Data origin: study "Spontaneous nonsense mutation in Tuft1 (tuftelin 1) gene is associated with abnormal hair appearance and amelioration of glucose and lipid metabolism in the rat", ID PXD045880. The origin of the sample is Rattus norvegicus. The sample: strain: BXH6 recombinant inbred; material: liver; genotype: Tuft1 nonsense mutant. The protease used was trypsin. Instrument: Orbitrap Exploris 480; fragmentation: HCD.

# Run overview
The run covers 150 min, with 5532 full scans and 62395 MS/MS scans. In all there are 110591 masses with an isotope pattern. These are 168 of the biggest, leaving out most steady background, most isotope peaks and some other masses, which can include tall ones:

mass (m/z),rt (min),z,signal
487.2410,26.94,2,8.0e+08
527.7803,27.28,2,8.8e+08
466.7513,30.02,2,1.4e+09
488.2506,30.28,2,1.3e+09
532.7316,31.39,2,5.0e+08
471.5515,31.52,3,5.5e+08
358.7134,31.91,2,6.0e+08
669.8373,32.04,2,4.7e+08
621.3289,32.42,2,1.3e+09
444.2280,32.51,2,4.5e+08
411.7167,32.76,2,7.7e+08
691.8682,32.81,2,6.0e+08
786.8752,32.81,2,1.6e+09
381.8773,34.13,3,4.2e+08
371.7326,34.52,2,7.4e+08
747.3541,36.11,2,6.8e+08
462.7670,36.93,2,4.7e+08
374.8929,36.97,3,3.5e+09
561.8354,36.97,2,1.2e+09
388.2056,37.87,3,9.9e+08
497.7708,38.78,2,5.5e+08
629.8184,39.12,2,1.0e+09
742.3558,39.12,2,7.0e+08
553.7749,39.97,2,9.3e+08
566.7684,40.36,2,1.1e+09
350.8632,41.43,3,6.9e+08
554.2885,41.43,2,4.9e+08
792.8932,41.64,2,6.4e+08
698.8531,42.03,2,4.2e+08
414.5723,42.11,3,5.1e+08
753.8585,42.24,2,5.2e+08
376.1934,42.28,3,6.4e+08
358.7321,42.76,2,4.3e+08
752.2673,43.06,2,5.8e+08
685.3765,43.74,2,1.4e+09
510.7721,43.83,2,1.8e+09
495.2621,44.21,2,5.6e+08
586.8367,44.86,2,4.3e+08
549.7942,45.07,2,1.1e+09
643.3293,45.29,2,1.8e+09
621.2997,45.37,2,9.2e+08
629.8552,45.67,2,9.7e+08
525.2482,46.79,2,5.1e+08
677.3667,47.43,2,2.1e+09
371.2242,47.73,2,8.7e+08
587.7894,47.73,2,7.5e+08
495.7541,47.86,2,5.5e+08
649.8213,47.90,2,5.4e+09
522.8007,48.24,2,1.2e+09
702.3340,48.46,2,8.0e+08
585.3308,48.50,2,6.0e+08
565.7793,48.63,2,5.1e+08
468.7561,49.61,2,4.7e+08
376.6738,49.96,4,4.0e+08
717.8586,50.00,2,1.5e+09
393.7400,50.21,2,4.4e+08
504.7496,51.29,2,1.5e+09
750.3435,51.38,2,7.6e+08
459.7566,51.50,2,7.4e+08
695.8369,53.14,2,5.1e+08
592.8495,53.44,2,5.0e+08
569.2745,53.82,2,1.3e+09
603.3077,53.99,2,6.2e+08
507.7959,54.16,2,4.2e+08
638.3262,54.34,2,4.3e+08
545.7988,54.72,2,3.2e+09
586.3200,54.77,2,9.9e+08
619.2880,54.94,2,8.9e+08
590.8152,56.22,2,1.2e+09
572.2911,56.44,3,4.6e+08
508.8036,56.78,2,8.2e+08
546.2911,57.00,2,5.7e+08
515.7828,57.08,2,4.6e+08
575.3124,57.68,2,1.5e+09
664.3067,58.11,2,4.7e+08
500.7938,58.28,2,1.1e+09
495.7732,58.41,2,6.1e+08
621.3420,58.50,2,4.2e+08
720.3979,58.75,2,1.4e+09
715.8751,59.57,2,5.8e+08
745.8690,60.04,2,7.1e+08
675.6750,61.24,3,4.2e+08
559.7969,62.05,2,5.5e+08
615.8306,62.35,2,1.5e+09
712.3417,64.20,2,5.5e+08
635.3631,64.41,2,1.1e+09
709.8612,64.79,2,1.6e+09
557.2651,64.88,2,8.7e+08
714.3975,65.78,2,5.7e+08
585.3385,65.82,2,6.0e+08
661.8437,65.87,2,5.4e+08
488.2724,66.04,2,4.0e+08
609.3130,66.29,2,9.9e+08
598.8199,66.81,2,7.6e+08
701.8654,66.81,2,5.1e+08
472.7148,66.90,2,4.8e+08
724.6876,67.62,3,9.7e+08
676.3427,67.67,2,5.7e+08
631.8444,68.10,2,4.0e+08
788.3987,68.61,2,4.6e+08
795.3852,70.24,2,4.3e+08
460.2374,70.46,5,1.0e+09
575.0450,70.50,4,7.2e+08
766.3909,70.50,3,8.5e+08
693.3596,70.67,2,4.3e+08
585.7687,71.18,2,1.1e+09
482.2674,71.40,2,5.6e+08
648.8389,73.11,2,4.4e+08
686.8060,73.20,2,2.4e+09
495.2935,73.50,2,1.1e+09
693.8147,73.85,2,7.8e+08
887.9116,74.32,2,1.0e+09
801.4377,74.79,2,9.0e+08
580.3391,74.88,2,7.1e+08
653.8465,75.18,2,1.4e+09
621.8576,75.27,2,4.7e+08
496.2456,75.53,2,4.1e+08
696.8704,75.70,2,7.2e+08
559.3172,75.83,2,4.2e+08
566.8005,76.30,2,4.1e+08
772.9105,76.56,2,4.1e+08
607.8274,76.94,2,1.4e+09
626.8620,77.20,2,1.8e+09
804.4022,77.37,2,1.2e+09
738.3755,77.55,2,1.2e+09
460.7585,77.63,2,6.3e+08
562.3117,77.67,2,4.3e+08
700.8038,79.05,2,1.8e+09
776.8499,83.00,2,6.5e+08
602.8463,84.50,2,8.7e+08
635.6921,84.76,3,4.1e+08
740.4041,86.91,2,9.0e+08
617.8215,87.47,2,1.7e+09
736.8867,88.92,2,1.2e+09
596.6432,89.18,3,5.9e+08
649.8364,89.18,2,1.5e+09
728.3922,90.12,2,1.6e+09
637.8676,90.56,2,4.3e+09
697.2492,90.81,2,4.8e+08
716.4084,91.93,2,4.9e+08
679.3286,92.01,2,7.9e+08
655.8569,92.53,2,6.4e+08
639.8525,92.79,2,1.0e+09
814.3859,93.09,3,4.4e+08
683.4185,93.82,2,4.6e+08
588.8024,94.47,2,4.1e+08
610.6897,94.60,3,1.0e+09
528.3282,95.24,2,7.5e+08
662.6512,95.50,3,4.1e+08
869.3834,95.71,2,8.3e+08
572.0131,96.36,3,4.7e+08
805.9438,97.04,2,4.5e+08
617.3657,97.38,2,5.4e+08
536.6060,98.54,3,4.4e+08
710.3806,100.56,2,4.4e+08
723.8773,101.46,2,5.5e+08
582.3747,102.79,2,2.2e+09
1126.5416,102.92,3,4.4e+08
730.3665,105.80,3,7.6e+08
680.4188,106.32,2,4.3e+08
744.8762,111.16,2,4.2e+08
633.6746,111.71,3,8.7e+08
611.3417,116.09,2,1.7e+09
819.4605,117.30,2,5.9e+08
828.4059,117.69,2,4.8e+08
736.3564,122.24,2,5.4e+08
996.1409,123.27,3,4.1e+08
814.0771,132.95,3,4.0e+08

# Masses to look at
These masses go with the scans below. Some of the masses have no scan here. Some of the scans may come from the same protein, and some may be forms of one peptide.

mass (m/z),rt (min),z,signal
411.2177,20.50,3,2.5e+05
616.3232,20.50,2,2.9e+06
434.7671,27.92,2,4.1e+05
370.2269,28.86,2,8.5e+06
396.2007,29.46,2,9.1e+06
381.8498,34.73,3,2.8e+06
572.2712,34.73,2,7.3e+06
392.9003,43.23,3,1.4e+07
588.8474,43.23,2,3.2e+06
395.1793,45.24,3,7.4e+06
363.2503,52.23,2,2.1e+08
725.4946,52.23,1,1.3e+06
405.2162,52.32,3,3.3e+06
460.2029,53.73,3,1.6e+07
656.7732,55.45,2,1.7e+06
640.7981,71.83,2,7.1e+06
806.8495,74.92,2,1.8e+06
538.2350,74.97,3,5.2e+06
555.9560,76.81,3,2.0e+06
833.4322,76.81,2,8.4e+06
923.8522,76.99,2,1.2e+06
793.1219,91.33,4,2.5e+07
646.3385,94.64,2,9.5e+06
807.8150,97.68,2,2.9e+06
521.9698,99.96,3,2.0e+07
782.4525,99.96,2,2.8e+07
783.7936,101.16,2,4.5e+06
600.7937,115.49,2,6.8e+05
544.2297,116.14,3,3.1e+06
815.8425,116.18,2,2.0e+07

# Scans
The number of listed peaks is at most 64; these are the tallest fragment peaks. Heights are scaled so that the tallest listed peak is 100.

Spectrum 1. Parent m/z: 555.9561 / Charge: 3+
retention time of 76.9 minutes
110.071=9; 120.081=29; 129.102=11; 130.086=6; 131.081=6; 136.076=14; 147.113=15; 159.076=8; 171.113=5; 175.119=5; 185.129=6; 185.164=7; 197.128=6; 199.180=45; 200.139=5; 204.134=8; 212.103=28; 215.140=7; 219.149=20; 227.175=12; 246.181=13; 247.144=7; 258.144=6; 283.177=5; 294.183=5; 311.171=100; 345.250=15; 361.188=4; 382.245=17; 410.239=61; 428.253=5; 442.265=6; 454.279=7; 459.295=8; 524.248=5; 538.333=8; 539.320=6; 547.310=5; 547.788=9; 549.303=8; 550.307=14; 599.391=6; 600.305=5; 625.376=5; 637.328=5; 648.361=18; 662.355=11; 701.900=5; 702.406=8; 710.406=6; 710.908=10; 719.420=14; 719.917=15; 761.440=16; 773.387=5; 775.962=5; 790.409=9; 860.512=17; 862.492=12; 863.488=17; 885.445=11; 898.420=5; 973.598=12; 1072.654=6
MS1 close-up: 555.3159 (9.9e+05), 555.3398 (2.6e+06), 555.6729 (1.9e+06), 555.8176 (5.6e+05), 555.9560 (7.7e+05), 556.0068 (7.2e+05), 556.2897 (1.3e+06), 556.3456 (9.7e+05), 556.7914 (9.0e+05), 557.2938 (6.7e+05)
Best hit: SAVYPTSAVQMEAALK (fairly confident)
What each peak is:
  147.113 y1+
  662.355 y6+
  790.409 y7+
  159.076 b2+
  258.144 b3+
  129.102 y1-H2O+
  130.086 y1-NH3+
  773.387 y7-NH3+
  131.081 a2+
  136.076 immonium Y

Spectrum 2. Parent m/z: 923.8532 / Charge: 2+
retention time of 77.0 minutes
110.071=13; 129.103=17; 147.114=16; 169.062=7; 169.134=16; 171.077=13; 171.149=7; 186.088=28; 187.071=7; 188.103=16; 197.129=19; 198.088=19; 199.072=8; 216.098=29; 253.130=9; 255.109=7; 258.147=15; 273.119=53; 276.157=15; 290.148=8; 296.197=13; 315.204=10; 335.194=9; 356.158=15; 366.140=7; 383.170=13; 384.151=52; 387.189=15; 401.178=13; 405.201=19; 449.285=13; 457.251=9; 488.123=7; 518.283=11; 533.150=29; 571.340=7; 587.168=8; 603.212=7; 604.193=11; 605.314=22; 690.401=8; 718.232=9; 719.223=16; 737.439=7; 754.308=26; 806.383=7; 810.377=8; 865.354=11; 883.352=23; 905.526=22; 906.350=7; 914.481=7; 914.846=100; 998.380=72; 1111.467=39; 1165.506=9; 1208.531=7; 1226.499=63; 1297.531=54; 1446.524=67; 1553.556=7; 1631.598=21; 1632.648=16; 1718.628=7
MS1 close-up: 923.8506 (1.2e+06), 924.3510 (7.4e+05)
Best hit: QSGQC(mmts)ADIDEC(mmts)SLEEK (confident)
What each peak is:
  147.114 y1+
  276.157 y2+
  405.201 y3+
  518.283 y4+
  605.314 y5+
  754.308 y6+
  883.352 y7+
  998.380 y8+
  1111.467 y9+
  1226.499 y10+
  1297.531 y11+
  1446.524 y12+
  1631.598 y14+
  1718.628 y15+
  216.098 b2+
  273.119 b3+
  401.178 b4+
  129.103 y1-H2O+
  258.147 y2-H2O+
  387.189 y3-H2O+
  865.354 y7-H2O+
  198.088 b2-H2O+
  199.072 b2-NH3+
  255.109 b3-H2O+
  383.170 b4-H2O+
  384.151 b4-NH3+
  533.150 b5-NH3+
  604.193 b6-NH3+
  718.232 b7-H2O+
  719.223 b7-NH3+
  1553.556 b14-H2O+
  188.103 a2+
  914.846 parent-H2O++
  186.088 internal-GQ
  187.071 internal-AD

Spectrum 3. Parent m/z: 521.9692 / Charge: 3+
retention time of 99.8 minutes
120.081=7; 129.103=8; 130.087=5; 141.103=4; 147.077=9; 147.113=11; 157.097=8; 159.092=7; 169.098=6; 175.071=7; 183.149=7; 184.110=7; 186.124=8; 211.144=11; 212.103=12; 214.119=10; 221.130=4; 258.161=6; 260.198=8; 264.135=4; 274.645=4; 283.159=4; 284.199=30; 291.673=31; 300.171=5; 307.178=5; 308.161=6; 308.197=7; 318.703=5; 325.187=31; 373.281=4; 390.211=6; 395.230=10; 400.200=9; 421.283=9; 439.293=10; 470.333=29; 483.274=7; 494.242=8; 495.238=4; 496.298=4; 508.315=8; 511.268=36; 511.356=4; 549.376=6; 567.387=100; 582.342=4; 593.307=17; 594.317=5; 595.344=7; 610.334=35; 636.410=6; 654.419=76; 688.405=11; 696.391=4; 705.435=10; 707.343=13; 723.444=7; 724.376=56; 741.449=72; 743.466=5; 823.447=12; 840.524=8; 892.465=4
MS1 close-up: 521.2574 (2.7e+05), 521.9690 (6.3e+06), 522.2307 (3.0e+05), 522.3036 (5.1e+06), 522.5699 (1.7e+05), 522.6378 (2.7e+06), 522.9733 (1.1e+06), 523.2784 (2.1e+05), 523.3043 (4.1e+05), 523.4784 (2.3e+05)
Best hit: NPLWVNVSSPPLLK (confident)
What each peak is:
  147.113 y1+
  260.198 y2+
  373.281 y3+
  470.333 y4+
  567.387 y5+
  284.199 y5++
  654.419 y6+
  741.449 y7+
  840.524 y8+
  212.103 b2+
  325.187 b3+
  511.268 b4+
  610.334 b5+
  724.376 b6+
  823.447 b7+
  129.103 y1-H2O+
  130.087 y1-NH3+
  636.410 y6-H2O+
  723.444 y7-H2O+
  307.178 b3-H2O+
  308.161 b3-NH3+
  494.242 b4-NH3+
  593.307 b5-NH3+
  892.465 b8-H2O+
  184.110 a2+
  483.274 a4+
  582.342 a5+
  147.077 internal-SS-CO
  175.071 internal-SS
  183.149 internal-PL-CO
  186.124 internal-VN-CO
  211.144 internal-PL
  214.119 internal-VN
  300.171 internal-LW
  308.197 internal-PPL
  395.230 internal-SPPL
  400.200 internal-WVN
  421.283 internal-PPLL
  159.092 immonium W

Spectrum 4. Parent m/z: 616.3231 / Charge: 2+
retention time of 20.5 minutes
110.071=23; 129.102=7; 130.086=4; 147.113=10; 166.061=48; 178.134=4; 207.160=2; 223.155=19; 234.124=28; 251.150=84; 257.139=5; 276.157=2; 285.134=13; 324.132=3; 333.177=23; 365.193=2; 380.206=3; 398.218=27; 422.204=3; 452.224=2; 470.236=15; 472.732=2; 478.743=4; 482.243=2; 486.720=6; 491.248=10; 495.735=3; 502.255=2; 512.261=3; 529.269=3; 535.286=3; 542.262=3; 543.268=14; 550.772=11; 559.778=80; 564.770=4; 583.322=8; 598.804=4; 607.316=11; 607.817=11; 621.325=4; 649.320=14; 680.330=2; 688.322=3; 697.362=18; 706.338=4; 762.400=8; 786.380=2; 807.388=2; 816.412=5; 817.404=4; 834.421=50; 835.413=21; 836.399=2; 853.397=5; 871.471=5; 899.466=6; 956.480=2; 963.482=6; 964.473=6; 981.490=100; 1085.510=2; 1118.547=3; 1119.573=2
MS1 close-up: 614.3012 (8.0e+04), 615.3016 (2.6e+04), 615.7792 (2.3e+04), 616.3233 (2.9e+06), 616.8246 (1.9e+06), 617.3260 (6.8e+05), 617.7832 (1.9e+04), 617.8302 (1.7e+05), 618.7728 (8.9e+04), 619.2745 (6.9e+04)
Best hit: IHFHNLHGEK (confident)
What each peak is:
  147.113 y1+
  276.157 y2+
  333.177 y3+
  470.236 y4+
  583.322 y5+
  697.362 y6+
  834.421 y7+
  981.490 y8+
  491.248 y8++
  1118.547 y9+
  559.778 y9++
  251.150 b2+
  398.218 b3+
  649.320 b5+
  762.400 b6+
  899.466 b7+
  956.480 b8+
  478.743 b8++
  543.268 b9++
  129.102 y1-H2O+
  130.086 y1-NH3+
  452.224 y4-H2O+
  680.330 y6-NH3+
  816.412 y7-H2O+
  963.482 y8-H2O+
  482.243 y8-H2O++
  550.772 y9-H2O++
  380.206 b3-H2O+
  223.155 a2+
  621.325 a5+
  871.471 a7+
  607.316 parent-H2O++
  257.139 internal-HF-CO
  285.134 internal-HF
  324.132 internal-HGE
  365.193 internal-HNL
  502.255 internal-HNLH
  512.261 internal-FHNL
  110.071 immonium H
  607.817 parent-H2O++ iso1

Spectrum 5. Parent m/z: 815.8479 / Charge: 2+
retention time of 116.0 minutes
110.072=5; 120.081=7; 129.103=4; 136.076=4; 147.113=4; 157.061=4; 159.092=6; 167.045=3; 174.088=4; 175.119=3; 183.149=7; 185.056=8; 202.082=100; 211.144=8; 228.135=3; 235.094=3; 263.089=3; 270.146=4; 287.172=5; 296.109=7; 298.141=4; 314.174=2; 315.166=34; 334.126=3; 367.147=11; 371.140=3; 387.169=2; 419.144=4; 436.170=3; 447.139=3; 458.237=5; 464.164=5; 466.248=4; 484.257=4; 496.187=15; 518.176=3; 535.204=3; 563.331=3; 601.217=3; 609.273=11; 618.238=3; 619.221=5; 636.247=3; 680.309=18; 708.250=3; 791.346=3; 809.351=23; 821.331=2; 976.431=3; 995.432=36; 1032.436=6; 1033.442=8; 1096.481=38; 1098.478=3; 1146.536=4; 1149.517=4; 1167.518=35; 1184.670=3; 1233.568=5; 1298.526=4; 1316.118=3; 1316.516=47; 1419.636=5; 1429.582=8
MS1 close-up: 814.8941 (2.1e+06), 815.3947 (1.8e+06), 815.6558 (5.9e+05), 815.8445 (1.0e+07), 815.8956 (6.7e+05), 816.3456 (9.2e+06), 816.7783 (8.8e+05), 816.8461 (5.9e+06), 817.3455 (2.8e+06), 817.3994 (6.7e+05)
Best hit: SNLC(mmts)ATWEALEAC(mmts)K (confident)
What each peak is:
  147.113 y1+
  296.109 y2+
  367.147 y3+
  496.187 y4+
  609.273 y5+
  680.309 y6+
  809.351 y7+
  995.432 y8+
  1096.481 y9+
  1167.518 y10+
  1316.516 y11+
  202.082 b2+
  315.166 b3+
  464.164 b4+
  535.204 b5+
  636.247 b6+
  129.103 y1-H2O+
  791.346 y7-H2O+
  1149.517 y10-H2O+
  185.056 b2-NH3+
  298.141 b3-NH3+
  447.139 b4-NH3+
  518.176 b5-NH3+
  618.238 b6-H2O+
  619.221 b6-NH3+
  174.088 a2+
  287.172 a3+
  436.170 a4+
  228.135 internal-NL
  235.094 internal-LC(mmts)-CO
  263.089 internal-LC(mmts)
  314.174 internal-EAL
  334.126 internal-LC(mmts)A
  387.169 internal-WEA
  159.092 immonium W

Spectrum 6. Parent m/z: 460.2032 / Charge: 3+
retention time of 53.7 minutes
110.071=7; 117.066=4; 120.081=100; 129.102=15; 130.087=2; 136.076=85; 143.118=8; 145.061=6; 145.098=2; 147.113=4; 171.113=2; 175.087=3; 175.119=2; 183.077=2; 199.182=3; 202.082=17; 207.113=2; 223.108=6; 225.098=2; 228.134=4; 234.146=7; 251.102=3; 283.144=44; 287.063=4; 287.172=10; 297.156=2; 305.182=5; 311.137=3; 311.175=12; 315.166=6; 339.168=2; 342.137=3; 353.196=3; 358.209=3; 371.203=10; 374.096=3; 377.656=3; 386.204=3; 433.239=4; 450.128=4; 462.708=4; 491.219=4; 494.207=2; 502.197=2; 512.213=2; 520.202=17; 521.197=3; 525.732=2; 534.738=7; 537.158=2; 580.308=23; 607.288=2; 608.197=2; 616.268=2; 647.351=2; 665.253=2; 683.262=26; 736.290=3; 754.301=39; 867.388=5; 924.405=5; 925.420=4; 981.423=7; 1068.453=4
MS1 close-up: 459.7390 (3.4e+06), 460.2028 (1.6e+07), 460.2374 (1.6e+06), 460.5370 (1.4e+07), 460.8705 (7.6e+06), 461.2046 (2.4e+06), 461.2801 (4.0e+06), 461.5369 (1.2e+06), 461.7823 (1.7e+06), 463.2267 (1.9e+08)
Best hit: FYSGGLAYC(mmts)HSK (confident)
What each peak is:
  147.113 y1+
  234.146 y2+
  371.203 y3+
  520.202 y4+
  683.262 y5+
  342.137 y5++
  754.301 y6+
  377.656 y6++
  867.388 y7+
  924.405 y8+
  462.708 y8++
  981.423 y9+
  491.219 y9++
  1068.453 y10+
  534.738 y10++
  616.268 y11++
  311.137 b2+
  512.213 b5+
  129.102 y1-H2O+
  130.087 y1-NH3+
  353.196 y3-H2O+
  502.197 y4-H2O+
  665.253 y5-H2O+
  736.290 y6-H2O+
  525.732 y10-H2O++
  494.207 b5-H2O+
  607.288 b6-H2O+
  283.144 a2+
  117.066 internal-SG-CO
  143.118 internal-GL-CO
  145.061 internal-SG
  171.113 internal-GL
  202.082 internal-SGG
  223.108 internal-YS-CO
  225.098 internal-HS
  228.134 internal-GGL
  251.102 internal-YS
  287.063 internal-C(mmts)H
  315.166 internal-SGGL
  374.096 internal-C(mmts)HS
  450.128 internal-YC(mmts)H
  537.158 internal-YC(mmts)HS
  110.071 immonium H
  120.081 immonium F
  136.076 immonium Y

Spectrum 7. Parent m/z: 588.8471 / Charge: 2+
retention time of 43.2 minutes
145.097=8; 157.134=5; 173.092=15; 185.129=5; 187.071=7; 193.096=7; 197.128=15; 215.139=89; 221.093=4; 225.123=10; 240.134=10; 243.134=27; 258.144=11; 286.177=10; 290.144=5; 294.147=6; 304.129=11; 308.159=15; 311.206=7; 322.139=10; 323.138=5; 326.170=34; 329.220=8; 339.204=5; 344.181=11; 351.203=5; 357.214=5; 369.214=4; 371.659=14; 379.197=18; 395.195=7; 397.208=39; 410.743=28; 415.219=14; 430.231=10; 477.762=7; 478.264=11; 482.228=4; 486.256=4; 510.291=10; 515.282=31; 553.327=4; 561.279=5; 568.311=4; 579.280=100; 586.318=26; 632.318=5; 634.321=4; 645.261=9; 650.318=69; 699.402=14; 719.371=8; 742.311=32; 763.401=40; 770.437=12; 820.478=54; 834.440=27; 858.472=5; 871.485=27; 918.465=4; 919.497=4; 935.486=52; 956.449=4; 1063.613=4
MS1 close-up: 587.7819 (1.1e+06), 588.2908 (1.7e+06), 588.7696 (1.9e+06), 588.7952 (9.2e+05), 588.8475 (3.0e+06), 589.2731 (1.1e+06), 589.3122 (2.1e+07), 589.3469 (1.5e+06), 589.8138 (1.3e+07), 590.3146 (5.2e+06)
Best hit: IGSVPGIHQLR (fairly confident)
What each peak is:
  553.327 y4+
  820.478 y7+
  410.743 y7++
  1063.613 y10+
  258.144 b3+
  357.214 b4+
  240.134 b3-H2O+
  339.204 b4-H2O+
  871.485 b9-H2O+
  329.220 a4+
Likely interfering peptide: EITALAPSTM(ox)K (2+, m/z 589.31): b2+ 243.134, y2+ 294.147, b3+ 344.181, y3+ 395.195, b4+ 415.219, y4+ 482.228, y5+ 579.280, y6+ 650.318, y7+ 763.401, y8+ 834.440, y9+ 935.486

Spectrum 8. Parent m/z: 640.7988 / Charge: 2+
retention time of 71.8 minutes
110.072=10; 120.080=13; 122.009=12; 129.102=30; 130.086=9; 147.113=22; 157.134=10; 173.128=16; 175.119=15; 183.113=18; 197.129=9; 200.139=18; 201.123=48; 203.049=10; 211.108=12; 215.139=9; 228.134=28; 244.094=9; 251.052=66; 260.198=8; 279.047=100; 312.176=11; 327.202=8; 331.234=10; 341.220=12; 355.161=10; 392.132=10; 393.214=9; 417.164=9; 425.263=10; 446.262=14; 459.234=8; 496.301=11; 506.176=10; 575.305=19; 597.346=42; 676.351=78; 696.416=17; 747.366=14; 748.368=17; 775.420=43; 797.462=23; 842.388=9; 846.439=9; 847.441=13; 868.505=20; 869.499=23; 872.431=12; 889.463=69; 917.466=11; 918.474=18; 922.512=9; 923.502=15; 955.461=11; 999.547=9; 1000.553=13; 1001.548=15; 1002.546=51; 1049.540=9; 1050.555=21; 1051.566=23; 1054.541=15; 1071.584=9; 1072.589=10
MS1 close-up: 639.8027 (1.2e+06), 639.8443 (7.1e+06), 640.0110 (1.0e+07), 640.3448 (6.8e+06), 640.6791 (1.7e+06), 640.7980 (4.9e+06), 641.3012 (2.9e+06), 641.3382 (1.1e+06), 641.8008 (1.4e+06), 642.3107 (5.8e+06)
Best hit: C(mmts)ELNVTEDALK (confident)
What each peak is:
  147.113 y1+
  260.198 y2+
  331.234 y3+
  446.262 y4+
  575.305 y5+
  676.351 y6+
  775.420 y7+
  889.463 y8+
  1002.546 y9+
  279.047 b2+
  392.132 b3+
  506.176 b4+
  129.102 y1-H2O+
  130.086 y1-NH3+
  872.431 y8-NH3+
  122.009 a1+
  251.052 a2+
  173.128 internal-VT-CO
  183.113 internal-VT-H2O
  201.123 internal-VT
  417.164 internal-TEDA
Likely interfering peptide: NIVLSGGSTMFR (2+, m/z 641.34): y1+ 175.119, b2+ 228.134, b3+ 327.202, y8+ 842.388, y9+ 955.461, y10+ 1054.541

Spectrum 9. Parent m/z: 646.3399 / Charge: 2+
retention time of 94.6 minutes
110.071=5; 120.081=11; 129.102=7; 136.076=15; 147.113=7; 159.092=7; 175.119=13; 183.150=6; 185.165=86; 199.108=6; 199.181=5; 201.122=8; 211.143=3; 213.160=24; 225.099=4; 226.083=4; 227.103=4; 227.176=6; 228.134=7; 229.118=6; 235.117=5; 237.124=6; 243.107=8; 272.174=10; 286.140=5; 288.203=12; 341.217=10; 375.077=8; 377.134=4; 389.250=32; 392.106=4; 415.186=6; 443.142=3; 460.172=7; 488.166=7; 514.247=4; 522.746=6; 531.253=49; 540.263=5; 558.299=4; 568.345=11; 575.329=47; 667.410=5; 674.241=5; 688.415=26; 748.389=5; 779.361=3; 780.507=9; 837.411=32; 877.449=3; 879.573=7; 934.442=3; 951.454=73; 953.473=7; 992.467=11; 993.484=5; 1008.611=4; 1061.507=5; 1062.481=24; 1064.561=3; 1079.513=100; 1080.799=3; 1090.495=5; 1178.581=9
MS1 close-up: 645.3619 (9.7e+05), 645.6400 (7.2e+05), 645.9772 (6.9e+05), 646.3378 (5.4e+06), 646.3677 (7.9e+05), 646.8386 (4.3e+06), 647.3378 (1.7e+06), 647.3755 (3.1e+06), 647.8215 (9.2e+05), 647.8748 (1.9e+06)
Best hit: LVQNC(mmts)LWTLR (confident)
What each peak is:
  175.119 y1+
  288.203 y2+
  389.250 y3+
  575.329 y4+
  688.415 y5+
  837.411 y6+
  951.454 y7+
  1079.513 y8+
  540.263 y8++
  1178.581 y9+
  213.160 b2+
  341.217 b3+
  558.299 y4-NH3+
  1061.507 y8-H2O+
  1062.481 y8-NH3+
  531.253 y8-H2O++
  185.165 a2+
  228.134 internal-VQ
  243.107 internal-QN
  377.134 internal-NC(mmts)L
  392.106 internal-QNC(mmts)
  159.092 immonium W

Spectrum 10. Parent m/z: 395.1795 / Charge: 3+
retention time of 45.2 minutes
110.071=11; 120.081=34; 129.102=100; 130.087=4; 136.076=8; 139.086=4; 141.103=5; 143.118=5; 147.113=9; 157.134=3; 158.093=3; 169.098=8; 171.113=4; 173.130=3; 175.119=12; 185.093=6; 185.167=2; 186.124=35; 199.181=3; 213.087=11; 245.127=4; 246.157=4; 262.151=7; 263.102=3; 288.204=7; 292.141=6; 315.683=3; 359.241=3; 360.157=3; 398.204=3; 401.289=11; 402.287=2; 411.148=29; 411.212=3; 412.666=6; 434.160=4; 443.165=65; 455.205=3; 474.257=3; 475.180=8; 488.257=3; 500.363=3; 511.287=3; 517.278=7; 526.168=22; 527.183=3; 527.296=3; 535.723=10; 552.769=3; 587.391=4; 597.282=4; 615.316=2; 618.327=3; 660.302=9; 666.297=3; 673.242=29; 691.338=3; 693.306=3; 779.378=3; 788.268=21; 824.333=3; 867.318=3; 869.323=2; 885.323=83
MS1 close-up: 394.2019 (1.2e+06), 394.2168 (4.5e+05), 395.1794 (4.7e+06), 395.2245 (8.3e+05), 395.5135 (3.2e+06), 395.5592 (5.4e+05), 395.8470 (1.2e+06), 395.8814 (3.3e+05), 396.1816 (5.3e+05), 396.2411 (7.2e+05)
Best hit: LGKPDFDC(mmts)SR (confident)
What each peak is:
  175.119 y1+
  262.151 y2+
  411.148 y3+
  673.242 y5+
  788.268 y6+
  885.323 y7+
  443.165 y7++
  535.723 y9++
  171.113 b2+
  511.287 b5+
  158.093 y1-NH3+
  245.127 y2-NH3+
  867.318 y7-H2O+
  434.160 y7-H2O++
  141.103 b3-H2O++
  143.118 a2+
  185.093 internal-PD-CO
  186.124 internal-GK
  213.087 internal-PD
  263.102 internal-DF
  360.157 internal-PDF
  398.204 internal-GKPD
  475.180 internal-PDFD
  120.081 immonium F

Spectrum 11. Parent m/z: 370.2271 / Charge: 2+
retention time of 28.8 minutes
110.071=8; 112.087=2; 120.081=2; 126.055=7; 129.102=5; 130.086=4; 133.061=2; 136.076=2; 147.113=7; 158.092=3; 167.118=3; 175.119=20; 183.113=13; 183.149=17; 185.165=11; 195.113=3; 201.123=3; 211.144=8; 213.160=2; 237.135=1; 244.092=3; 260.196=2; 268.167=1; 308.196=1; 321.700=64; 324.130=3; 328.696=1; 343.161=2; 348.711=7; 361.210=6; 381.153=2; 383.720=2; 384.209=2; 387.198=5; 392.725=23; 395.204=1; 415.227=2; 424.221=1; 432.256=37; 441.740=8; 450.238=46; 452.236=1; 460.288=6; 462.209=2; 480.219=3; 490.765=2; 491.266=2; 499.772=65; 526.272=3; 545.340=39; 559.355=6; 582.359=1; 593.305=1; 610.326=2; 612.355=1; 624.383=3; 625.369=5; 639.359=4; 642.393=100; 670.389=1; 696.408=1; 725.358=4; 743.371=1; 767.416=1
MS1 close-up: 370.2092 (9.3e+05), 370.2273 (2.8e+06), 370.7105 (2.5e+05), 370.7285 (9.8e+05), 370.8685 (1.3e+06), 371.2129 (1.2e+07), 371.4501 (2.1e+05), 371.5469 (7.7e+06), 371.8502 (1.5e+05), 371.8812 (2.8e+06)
Best hit: PPLGSLR (tentative)
What each peak is:
  175.119 y1+
  432.256 y4+
  545.340 y5+
  642.393 y6+
  321.700 y6++
  195.113 b2+
  308.196 b3+
  158.092 y1-NH3+
  415.227 y4-NH3+
  624.383 y6-H2O+
  625.369 y6-NH3+
  167.118 a2+
  183.113 internal-SL-H2O
  183.149 internal-PL-CO
  201.123 internal-SL
  211.144 internal-PL
  268.167 internal-PLG
  112.087 immonium R-NH3

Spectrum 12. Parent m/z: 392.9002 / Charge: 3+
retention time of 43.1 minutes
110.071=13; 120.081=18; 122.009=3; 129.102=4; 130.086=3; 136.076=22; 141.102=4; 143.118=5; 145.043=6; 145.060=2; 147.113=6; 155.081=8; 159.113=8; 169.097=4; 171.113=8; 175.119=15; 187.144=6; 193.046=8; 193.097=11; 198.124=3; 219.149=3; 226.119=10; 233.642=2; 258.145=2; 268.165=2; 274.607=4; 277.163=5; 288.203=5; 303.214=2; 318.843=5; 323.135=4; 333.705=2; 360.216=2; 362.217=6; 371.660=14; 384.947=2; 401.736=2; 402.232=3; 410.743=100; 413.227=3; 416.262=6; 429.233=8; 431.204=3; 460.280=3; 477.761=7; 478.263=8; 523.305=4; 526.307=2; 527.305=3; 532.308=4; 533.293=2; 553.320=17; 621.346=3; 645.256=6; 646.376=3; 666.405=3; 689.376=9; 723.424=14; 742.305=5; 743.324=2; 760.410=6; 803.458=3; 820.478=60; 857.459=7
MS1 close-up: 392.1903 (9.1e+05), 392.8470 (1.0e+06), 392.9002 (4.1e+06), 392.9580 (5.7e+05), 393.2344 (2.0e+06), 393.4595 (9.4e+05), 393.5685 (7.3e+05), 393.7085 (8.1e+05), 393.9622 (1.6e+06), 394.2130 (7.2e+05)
Same neutral mass as scan 7, at another charge and at about the same time. Recurring here: that scan's b3+, y4+, y7+ and y7++.
Best hit: IGSVPGIHQLR (confident)
What each peak is:
  175.119 y1+
  288.203 y2+
  416.262 y3+
  553.320 y4+
  277.163 y4++
  666.405 y5+
  333.705 y5++
  723.424 y6+
  362.217 y6++
  820.478 y7+
  410.743 y7++
  460.280 y8++
  532.308 y10++
  171.113 b2+
  258.145 b3+
  803.458 y7-NH3+
  402.232 y7-NH3++
  143.118 a2+
  145.060 internal-GS
  155.081 internal-PG
  268.165 internal-PGI
  110.071 immonium H

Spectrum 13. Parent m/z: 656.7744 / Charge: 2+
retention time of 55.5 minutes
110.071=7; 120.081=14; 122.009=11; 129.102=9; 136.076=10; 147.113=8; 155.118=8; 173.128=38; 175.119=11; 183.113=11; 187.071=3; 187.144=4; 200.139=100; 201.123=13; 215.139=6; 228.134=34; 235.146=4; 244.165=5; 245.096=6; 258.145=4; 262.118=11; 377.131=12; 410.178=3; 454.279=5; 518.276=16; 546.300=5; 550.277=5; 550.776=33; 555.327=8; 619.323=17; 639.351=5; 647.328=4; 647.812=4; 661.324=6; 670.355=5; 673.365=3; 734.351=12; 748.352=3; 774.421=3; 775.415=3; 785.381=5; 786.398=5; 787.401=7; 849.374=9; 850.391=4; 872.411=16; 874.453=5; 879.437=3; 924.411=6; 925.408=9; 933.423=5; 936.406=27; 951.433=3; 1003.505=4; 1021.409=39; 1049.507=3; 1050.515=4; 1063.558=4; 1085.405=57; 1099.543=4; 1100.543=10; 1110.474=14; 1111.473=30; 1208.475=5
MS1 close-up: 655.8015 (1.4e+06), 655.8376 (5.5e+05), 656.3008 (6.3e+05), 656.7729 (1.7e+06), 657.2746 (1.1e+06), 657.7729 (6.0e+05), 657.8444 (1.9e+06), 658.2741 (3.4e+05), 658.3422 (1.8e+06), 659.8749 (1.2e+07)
Best hit: NLC(mmts)SDDTPM(ox)VR (confident)
What each peak is:
  175.119 y1+
  518.276 y4+
  619.323 y5+
  734.351 y6+
  849.374 y7+
  936.406 y8+
  1085.405 y9+
  228.134 b2+
  377.131 b3+
  454.279 y4-CH4SO+
  555.327 y5-CH4SO+
  670.355 y6-CH4SO+
  785.381 y7-CH4SO+
  872.411 y8-CH4SO+
  1021.409 y9-CH4SO+
  200.139 a2+

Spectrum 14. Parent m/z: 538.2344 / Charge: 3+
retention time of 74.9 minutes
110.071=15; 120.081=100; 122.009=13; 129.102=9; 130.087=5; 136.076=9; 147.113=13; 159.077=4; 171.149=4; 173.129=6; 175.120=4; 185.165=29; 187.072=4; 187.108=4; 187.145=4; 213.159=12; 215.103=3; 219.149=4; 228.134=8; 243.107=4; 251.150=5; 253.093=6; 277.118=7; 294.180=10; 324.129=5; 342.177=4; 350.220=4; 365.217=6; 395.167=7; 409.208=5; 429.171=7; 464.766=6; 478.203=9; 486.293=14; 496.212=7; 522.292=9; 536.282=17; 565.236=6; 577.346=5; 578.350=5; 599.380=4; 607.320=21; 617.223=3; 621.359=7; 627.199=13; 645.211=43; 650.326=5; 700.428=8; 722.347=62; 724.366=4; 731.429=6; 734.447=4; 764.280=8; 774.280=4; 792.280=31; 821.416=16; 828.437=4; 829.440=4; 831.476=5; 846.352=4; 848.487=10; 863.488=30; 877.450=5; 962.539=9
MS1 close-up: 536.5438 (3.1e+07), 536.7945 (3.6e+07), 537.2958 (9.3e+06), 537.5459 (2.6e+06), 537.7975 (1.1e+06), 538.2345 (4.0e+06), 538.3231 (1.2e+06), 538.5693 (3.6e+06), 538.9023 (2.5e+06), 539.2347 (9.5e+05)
Best hit: HDAATC(mmts)FVDAGNAFK (confident)
What each peak is:
  147.113 y1+
  294.180 y2+
  365.217 y3+
  536.282 y5+
  607.320 y6+
  722.347 y7+
  821.416 y8+
  253.093 b2+
  324.129 b3+
  395.167 b4+
  496.212 b5+
  645.211 b6+
  792.280 b7+
  129.102 y1-H2O+
  130.087 y1-NH3+
  478.203 b5-H2O+
  627.199 b6-H2O+
  764.280 a7+
  159.077 internal-DA-CO
  187.072 internal-DA
  187.108 internal-VD-CO
  215.103 internal-VD
  243.107 internal-AGN
  110.071 immonium H
  120.081 immonium F
Likely interfering peptide: LNNLVLFDK (2+, m/z 538.31): b2+ 228.134, b3+ 342.177, y3+ 409.208, y4+ 522.292, y5+ 621.359, y6+ 734.447, y7+ 848.487

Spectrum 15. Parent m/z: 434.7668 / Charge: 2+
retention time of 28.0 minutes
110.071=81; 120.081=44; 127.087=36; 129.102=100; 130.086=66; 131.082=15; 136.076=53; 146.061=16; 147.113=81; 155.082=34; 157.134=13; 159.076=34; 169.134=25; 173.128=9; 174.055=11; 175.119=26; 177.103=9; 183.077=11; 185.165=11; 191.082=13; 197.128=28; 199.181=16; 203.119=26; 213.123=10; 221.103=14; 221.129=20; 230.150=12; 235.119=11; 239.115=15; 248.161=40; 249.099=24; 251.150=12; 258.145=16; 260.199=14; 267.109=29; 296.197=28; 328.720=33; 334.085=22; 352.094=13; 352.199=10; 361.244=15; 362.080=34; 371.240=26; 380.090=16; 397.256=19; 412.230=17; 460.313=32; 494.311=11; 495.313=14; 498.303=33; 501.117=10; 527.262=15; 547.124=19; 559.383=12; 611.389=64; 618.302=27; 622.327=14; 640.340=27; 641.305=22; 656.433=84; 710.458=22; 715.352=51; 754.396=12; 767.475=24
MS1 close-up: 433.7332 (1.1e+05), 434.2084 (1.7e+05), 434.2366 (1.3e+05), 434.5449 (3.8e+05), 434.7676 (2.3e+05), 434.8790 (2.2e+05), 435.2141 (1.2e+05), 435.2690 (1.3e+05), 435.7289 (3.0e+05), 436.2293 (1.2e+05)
Best hit: TGVLTHLK (confident)
What each peak is:
  147.113 y1+
  260.199 y2+
  397.256 y3+
  498.303 y4+
  611.389 y5+
  710.458 y6+
  767.475 y7+
  159.076 b2+
  258.145 b3+
  129.102 y1-H2O+
  130.086 y1-NH3+
  131.082 a2+
  230.150 a3+
  352.199 internal-LTH
  110.071 immonium H

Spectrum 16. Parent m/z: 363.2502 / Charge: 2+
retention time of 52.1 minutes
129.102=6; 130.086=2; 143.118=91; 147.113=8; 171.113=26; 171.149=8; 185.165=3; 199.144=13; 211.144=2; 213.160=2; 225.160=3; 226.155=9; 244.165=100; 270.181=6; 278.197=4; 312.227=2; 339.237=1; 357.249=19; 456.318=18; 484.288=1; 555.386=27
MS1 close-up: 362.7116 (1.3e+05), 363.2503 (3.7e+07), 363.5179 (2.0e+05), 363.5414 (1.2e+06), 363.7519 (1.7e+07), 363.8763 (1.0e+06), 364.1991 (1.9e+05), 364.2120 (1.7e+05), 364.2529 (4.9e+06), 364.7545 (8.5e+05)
Best hit: GLVVIPK (confident)
What each peak is:
  147.113 y1+
  244.165 y2+
  357.249 y3+
  456.318 y4+
  555.386 y5+
  278.197 y5++
  171.113 b2+
  270.181 b3+
  129.102 y1-H2O+
  130.086 y1-NH3+
  226.155 y2-H2O+
  339.237 y3-H2O+
  143.118 a2+
  171.149 internal-VV-CO
  185.165 internal-LV-CO
  199.144 internal-VV
  211.144 internal-IP
  213.160 internal-LV
  312.227 internal-LVV

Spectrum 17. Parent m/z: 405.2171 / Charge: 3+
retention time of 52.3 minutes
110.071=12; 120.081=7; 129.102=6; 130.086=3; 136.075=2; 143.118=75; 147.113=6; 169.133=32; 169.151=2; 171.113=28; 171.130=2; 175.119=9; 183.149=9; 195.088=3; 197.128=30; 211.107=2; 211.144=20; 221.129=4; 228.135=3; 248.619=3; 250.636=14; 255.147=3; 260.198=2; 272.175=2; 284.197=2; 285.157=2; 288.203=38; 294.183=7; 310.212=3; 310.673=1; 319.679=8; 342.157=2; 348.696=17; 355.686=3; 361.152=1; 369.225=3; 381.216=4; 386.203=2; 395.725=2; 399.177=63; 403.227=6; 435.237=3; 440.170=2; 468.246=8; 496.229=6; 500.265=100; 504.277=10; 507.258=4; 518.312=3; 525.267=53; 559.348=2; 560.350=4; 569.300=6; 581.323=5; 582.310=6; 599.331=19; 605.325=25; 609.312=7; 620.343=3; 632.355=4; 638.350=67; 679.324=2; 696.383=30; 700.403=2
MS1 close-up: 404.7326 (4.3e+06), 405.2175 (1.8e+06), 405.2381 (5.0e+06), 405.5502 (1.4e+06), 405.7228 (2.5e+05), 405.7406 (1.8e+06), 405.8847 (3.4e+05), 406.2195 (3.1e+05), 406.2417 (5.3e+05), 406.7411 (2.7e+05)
Best hit: HGFGPITTDIR (confident)
What each peak is:
  175.119 y1+
  288.203 y2+
  403.227 y3+
  504.277 y4+
  605.325 y5+
  195.088 b2+
  342.157 b3+
  399.177 b4+
  496.229 b5+
  248.619 b5++
  609.312 b6+
  355.686 b7++
  386.203 y3-NH3+
  700.403 y6-H2O+
  581.323 a6+
  110.071 immonium H
  120.081 immonium F
Likely interfering peptide: IPVPMPR (2+, m/z 405.24): b2+ 211.144, b3+ 310.212, y4+ 500.265, y5+ 599.331, y6+ 696.383

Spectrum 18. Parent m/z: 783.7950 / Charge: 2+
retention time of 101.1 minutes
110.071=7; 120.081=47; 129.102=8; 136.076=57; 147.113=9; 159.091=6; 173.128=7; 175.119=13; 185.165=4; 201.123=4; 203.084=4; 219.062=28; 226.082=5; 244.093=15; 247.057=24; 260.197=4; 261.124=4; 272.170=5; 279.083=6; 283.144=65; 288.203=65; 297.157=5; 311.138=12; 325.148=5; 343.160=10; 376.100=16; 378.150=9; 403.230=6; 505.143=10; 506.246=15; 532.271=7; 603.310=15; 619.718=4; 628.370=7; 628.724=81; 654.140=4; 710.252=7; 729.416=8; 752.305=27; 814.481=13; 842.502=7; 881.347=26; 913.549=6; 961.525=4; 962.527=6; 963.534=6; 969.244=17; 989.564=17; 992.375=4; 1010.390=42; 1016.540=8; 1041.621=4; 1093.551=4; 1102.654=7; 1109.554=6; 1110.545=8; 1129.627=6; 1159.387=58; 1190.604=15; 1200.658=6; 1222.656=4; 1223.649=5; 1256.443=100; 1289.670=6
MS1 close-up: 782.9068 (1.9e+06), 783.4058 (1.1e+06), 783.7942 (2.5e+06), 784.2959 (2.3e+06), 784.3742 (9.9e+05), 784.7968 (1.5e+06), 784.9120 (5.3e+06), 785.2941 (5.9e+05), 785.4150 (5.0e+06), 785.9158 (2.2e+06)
Best hit: FYPC(mmts)EEC(mmts)AEDIR (confident)
What each peak is:
  175.119 y1+
  288.203 y2+
  403.230 y3+
  532.271 y4+
  603.310 y5+
  752.305 y6+
  881.347 y7+
  1010.390 y8+
  1159.387 y9+
  1256.443 y10+
  628.724 y10++
  710.252 y11++
  311.138 b2+
  992.375 y8-H2O+
  619.718 y10-H2O++
  283.144 a2+
  219.062 internal-PC(mmts)-CO
  247.057 internal-PC(mmts)
  261.124 internal-YP
  376.100 internal-PC(mmts)E
  505.143 internal-PC(mmts)EE
  654.140 internal-PC(mmts)EEC(mmts)
  120.081 immonium F
  136.076 immonium Y

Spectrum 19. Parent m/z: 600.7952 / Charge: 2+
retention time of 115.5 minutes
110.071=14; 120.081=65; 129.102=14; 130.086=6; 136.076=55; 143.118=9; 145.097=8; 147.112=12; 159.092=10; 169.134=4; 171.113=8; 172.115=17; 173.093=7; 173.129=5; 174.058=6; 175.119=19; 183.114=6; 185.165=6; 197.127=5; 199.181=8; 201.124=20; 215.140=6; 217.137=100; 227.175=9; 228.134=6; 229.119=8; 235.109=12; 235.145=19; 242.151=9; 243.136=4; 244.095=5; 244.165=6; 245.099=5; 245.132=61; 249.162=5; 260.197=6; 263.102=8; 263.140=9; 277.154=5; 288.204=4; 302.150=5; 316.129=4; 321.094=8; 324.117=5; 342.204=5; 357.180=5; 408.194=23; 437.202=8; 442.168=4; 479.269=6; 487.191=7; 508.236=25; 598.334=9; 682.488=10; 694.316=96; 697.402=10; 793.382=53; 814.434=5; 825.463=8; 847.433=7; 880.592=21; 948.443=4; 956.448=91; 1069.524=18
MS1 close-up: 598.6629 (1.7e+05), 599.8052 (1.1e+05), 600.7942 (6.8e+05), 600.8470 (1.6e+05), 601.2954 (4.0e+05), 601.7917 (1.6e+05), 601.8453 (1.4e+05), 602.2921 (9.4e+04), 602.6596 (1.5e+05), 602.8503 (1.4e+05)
Best hit: MLYVWALC(mmts)R (confident)
What each peak is:
  175.119 y1+
  324.117 y2+
  437.202 y3+
  508.236 y4+
  694.316 y5+
  793.382 y6+
  956.448 y7+
  1069.524 y8+
  245.132 b2+
  408.194 b3+
  217.137 a2+
  235.145 internal-YV-CO
  249.162 internal-LY-CO
  263.140 internal-YV
  277.154 internal-LY
  136.076 immonium Y
  159.092 immonium W

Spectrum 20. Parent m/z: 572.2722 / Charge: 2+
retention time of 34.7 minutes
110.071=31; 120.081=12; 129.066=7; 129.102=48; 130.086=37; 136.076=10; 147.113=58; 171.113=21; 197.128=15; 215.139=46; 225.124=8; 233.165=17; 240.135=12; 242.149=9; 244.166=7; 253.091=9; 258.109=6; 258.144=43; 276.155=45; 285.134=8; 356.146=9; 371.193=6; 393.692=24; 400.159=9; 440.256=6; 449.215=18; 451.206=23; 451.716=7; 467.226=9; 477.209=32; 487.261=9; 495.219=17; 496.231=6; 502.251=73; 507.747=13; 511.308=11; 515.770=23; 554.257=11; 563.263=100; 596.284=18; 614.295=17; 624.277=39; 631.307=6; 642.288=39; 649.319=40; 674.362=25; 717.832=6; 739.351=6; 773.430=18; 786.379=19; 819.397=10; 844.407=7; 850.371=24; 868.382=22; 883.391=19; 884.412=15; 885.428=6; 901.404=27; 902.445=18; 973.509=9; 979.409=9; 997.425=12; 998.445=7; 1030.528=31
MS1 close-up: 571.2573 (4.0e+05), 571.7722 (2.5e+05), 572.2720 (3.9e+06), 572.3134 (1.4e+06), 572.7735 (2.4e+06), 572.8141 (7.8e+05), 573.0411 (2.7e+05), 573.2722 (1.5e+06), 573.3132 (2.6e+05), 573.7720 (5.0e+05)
Best hit: ELDHFPEEK (confident)
What each peak is:
  147.113 y1+
  276.155 y2+
  502.251 y4+
  649.319 y5+
  786.379 y6+
  393.692 y6++
  901.404 y7+
  451.206 y7++
  507.747 y8++
  495.219 b4+
  642.288 b5+
  868.382 b7+
  997.425 b8+
  129.102 y1-H2O+
  130.086 y1-NH3+
  258.144 y2-H2O+
  631.307 y5-H2O+
  883.391 y7-H2O+
  225.124 b2-H2O+
  477.209 b4-H2O+
  624.277 b5-H2O+
  850.371 b7-H2O+
  979.409 b8-H2O+
  215.139 a2+
  467.226 a4+
  614.295 a5+
  563.263 parent-H2O++
  253.091 internal-DH
  285.134 internal-HF
  356.146 internal-PEE
  400.159 internal-DHF
  110.071 immonium H
  120.081 immonium F
Likely interfering peptide: IGAEVYHNLK (2+, m/z 572.31): b2+ 171.113, b3+ 242.149, b4+ 371.193, y5+ 674.362, y6+ 773.430, y8+ 973.509, y9+ 1030.528

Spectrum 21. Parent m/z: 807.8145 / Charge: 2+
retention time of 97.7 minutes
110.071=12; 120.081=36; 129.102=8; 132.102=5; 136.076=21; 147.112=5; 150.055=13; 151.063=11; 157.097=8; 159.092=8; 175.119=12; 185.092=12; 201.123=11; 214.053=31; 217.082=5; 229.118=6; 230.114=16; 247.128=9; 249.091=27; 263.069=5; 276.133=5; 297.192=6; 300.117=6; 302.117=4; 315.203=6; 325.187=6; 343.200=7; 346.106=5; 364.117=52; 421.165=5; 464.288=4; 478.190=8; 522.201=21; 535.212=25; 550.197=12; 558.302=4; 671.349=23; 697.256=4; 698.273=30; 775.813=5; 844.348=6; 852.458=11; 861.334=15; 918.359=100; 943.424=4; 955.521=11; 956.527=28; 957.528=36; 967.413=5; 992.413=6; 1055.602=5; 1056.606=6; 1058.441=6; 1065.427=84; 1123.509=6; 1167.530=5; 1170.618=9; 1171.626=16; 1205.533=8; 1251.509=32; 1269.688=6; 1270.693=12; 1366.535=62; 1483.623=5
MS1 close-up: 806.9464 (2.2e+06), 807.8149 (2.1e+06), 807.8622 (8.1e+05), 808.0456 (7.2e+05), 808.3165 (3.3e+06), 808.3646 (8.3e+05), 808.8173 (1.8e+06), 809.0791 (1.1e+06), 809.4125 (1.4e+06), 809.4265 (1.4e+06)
Best hit: TM(ox)DWFGYYGGPC(mmts)R (confident)
What each peak is:
  175.119 y1+
  421.165 y3+
  478.190 y4+
  535.212 y5+
  698.273 y6+
  861.334 y7+
  918.359 y8+
  1065.427 y9+
  1251.509 y10+
  1366.535 y11+
  249.091 b2+
  364.117 b3+
  550.197 b4+
  185.092 b2-CH4SO+
  300.117 b3-CH4SO+
  346.106 b3-H2O+
  522.201 a4+
  775.813 parent-CH4SO++
  263.069 internal-M(ox)D
  120.081 immonium F
  136.076 immonium Y
  159.092 immonium W

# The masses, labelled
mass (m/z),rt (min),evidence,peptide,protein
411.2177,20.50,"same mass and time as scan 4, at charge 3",IHFHNLHGEK,Rdh11
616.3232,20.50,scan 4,IHFHNLHGEK,Rdh11
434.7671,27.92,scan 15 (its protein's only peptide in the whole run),TGVLTHLK,Mtrr (rests on one peptide)
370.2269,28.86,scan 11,PPLGSLR (uncertain),-
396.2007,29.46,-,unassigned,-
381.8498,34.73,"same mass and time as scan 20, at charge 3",ELDHFPEEK,Fech
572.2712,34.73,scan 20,ELDHFPEEK,Fech
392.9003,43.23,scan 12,IGSVPGIHQLR,Clpx
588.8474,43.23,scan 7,IGSVPGIHQLR,Clpx
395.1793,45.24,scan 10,LGKPDFDC(mmts)SR,Gfer
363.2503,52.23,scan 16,GLVVIPK,Akr1d1
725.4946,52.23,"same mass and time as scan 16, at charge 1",GLVVIPK,Akr1d1
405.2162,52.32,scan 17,HGFGPITTDIR,Msra
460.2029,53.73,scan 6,FYSGGLAYC(mmts)HSK,Rdh11
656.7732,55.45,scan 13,NLC(mmts)SDDTPM(ox)VR,Ppp2r1a
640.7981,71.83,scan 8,C(mmts)ELNVTEDALK,Clpx
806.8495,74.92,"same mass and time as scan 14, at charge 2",HDAATC(mmts)FVDAGNAFK,Napa
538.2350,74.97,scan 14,HDAATC(mmts)FVDAGNAFK,Napa
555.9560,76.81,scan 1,SAVYPTSAVQMEAALK,Msra
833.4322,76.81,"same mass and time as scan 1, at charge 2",SAVYPTSAVQMEAALK,Msra
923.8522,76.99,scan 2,QSGQC(mmts)ADIDEC(mmts)SLEEK,Creld2
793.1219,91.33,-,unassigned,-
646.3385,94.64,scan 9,LVQNC(mmts)LWTLR,Ctnnb1 (or a close relative)
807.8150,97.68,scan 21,TM(ox)DWFGYYGGPC(mmts)R,Hoga1
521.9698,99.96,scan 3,NPLWVNVSSPPLLK,Akr1d1
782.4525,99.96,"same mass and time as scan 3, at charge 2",NPLWVNVSSPPLLK,Akr1d1
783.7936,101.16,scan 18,FYPC(mmts)EEC(mmts)AEDIR,Gfer
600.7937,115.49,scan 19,MLYVWALC(mmts)R,Timm44
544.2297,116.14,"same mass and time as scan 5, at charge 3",SNLC(mmts)ATWEALEAC(mmts)K,Akr1d1
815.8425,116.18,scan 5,SNLC(mmts)ATWEALEAC(mmts)K,Akr1d1

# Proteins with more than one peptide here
- Scans 1 and 17: 2 peptides of Mitochondrial peptide methionine sulfoxide reductase (Msra, Q923M1). These scans cover residues 157-172 and 184-194 of its 233 residues.
- Scans 3, 5 and 16: 3 peptides of Aldo-keto reductase family 1 member D1 (Akr1d1, P31210). These scans cover residues 144-157, 227-240 and 267-273 of its 326 residues.
- Scans 4 and 6: 2 peptides of NADP-retinol dehydrogenase (Rdh11, Q6TUD3). These scans cover residues 266-287 of its 407 residues.
- Scans 7, 8 and 12: 2 peptides of ATP-dependent clpX-like chaperone, mitochondrial (Clpx, Q5U2U0). These scans cover residues 363-373 and 538-548 of its 633 residues.
- Scans 10 and 18: 2 peptides of FAD-linked sulfhydryl oxidase ALR (Gfer, Q63042). These scans cover residues 132-143 and 174-183 of its 198 residues.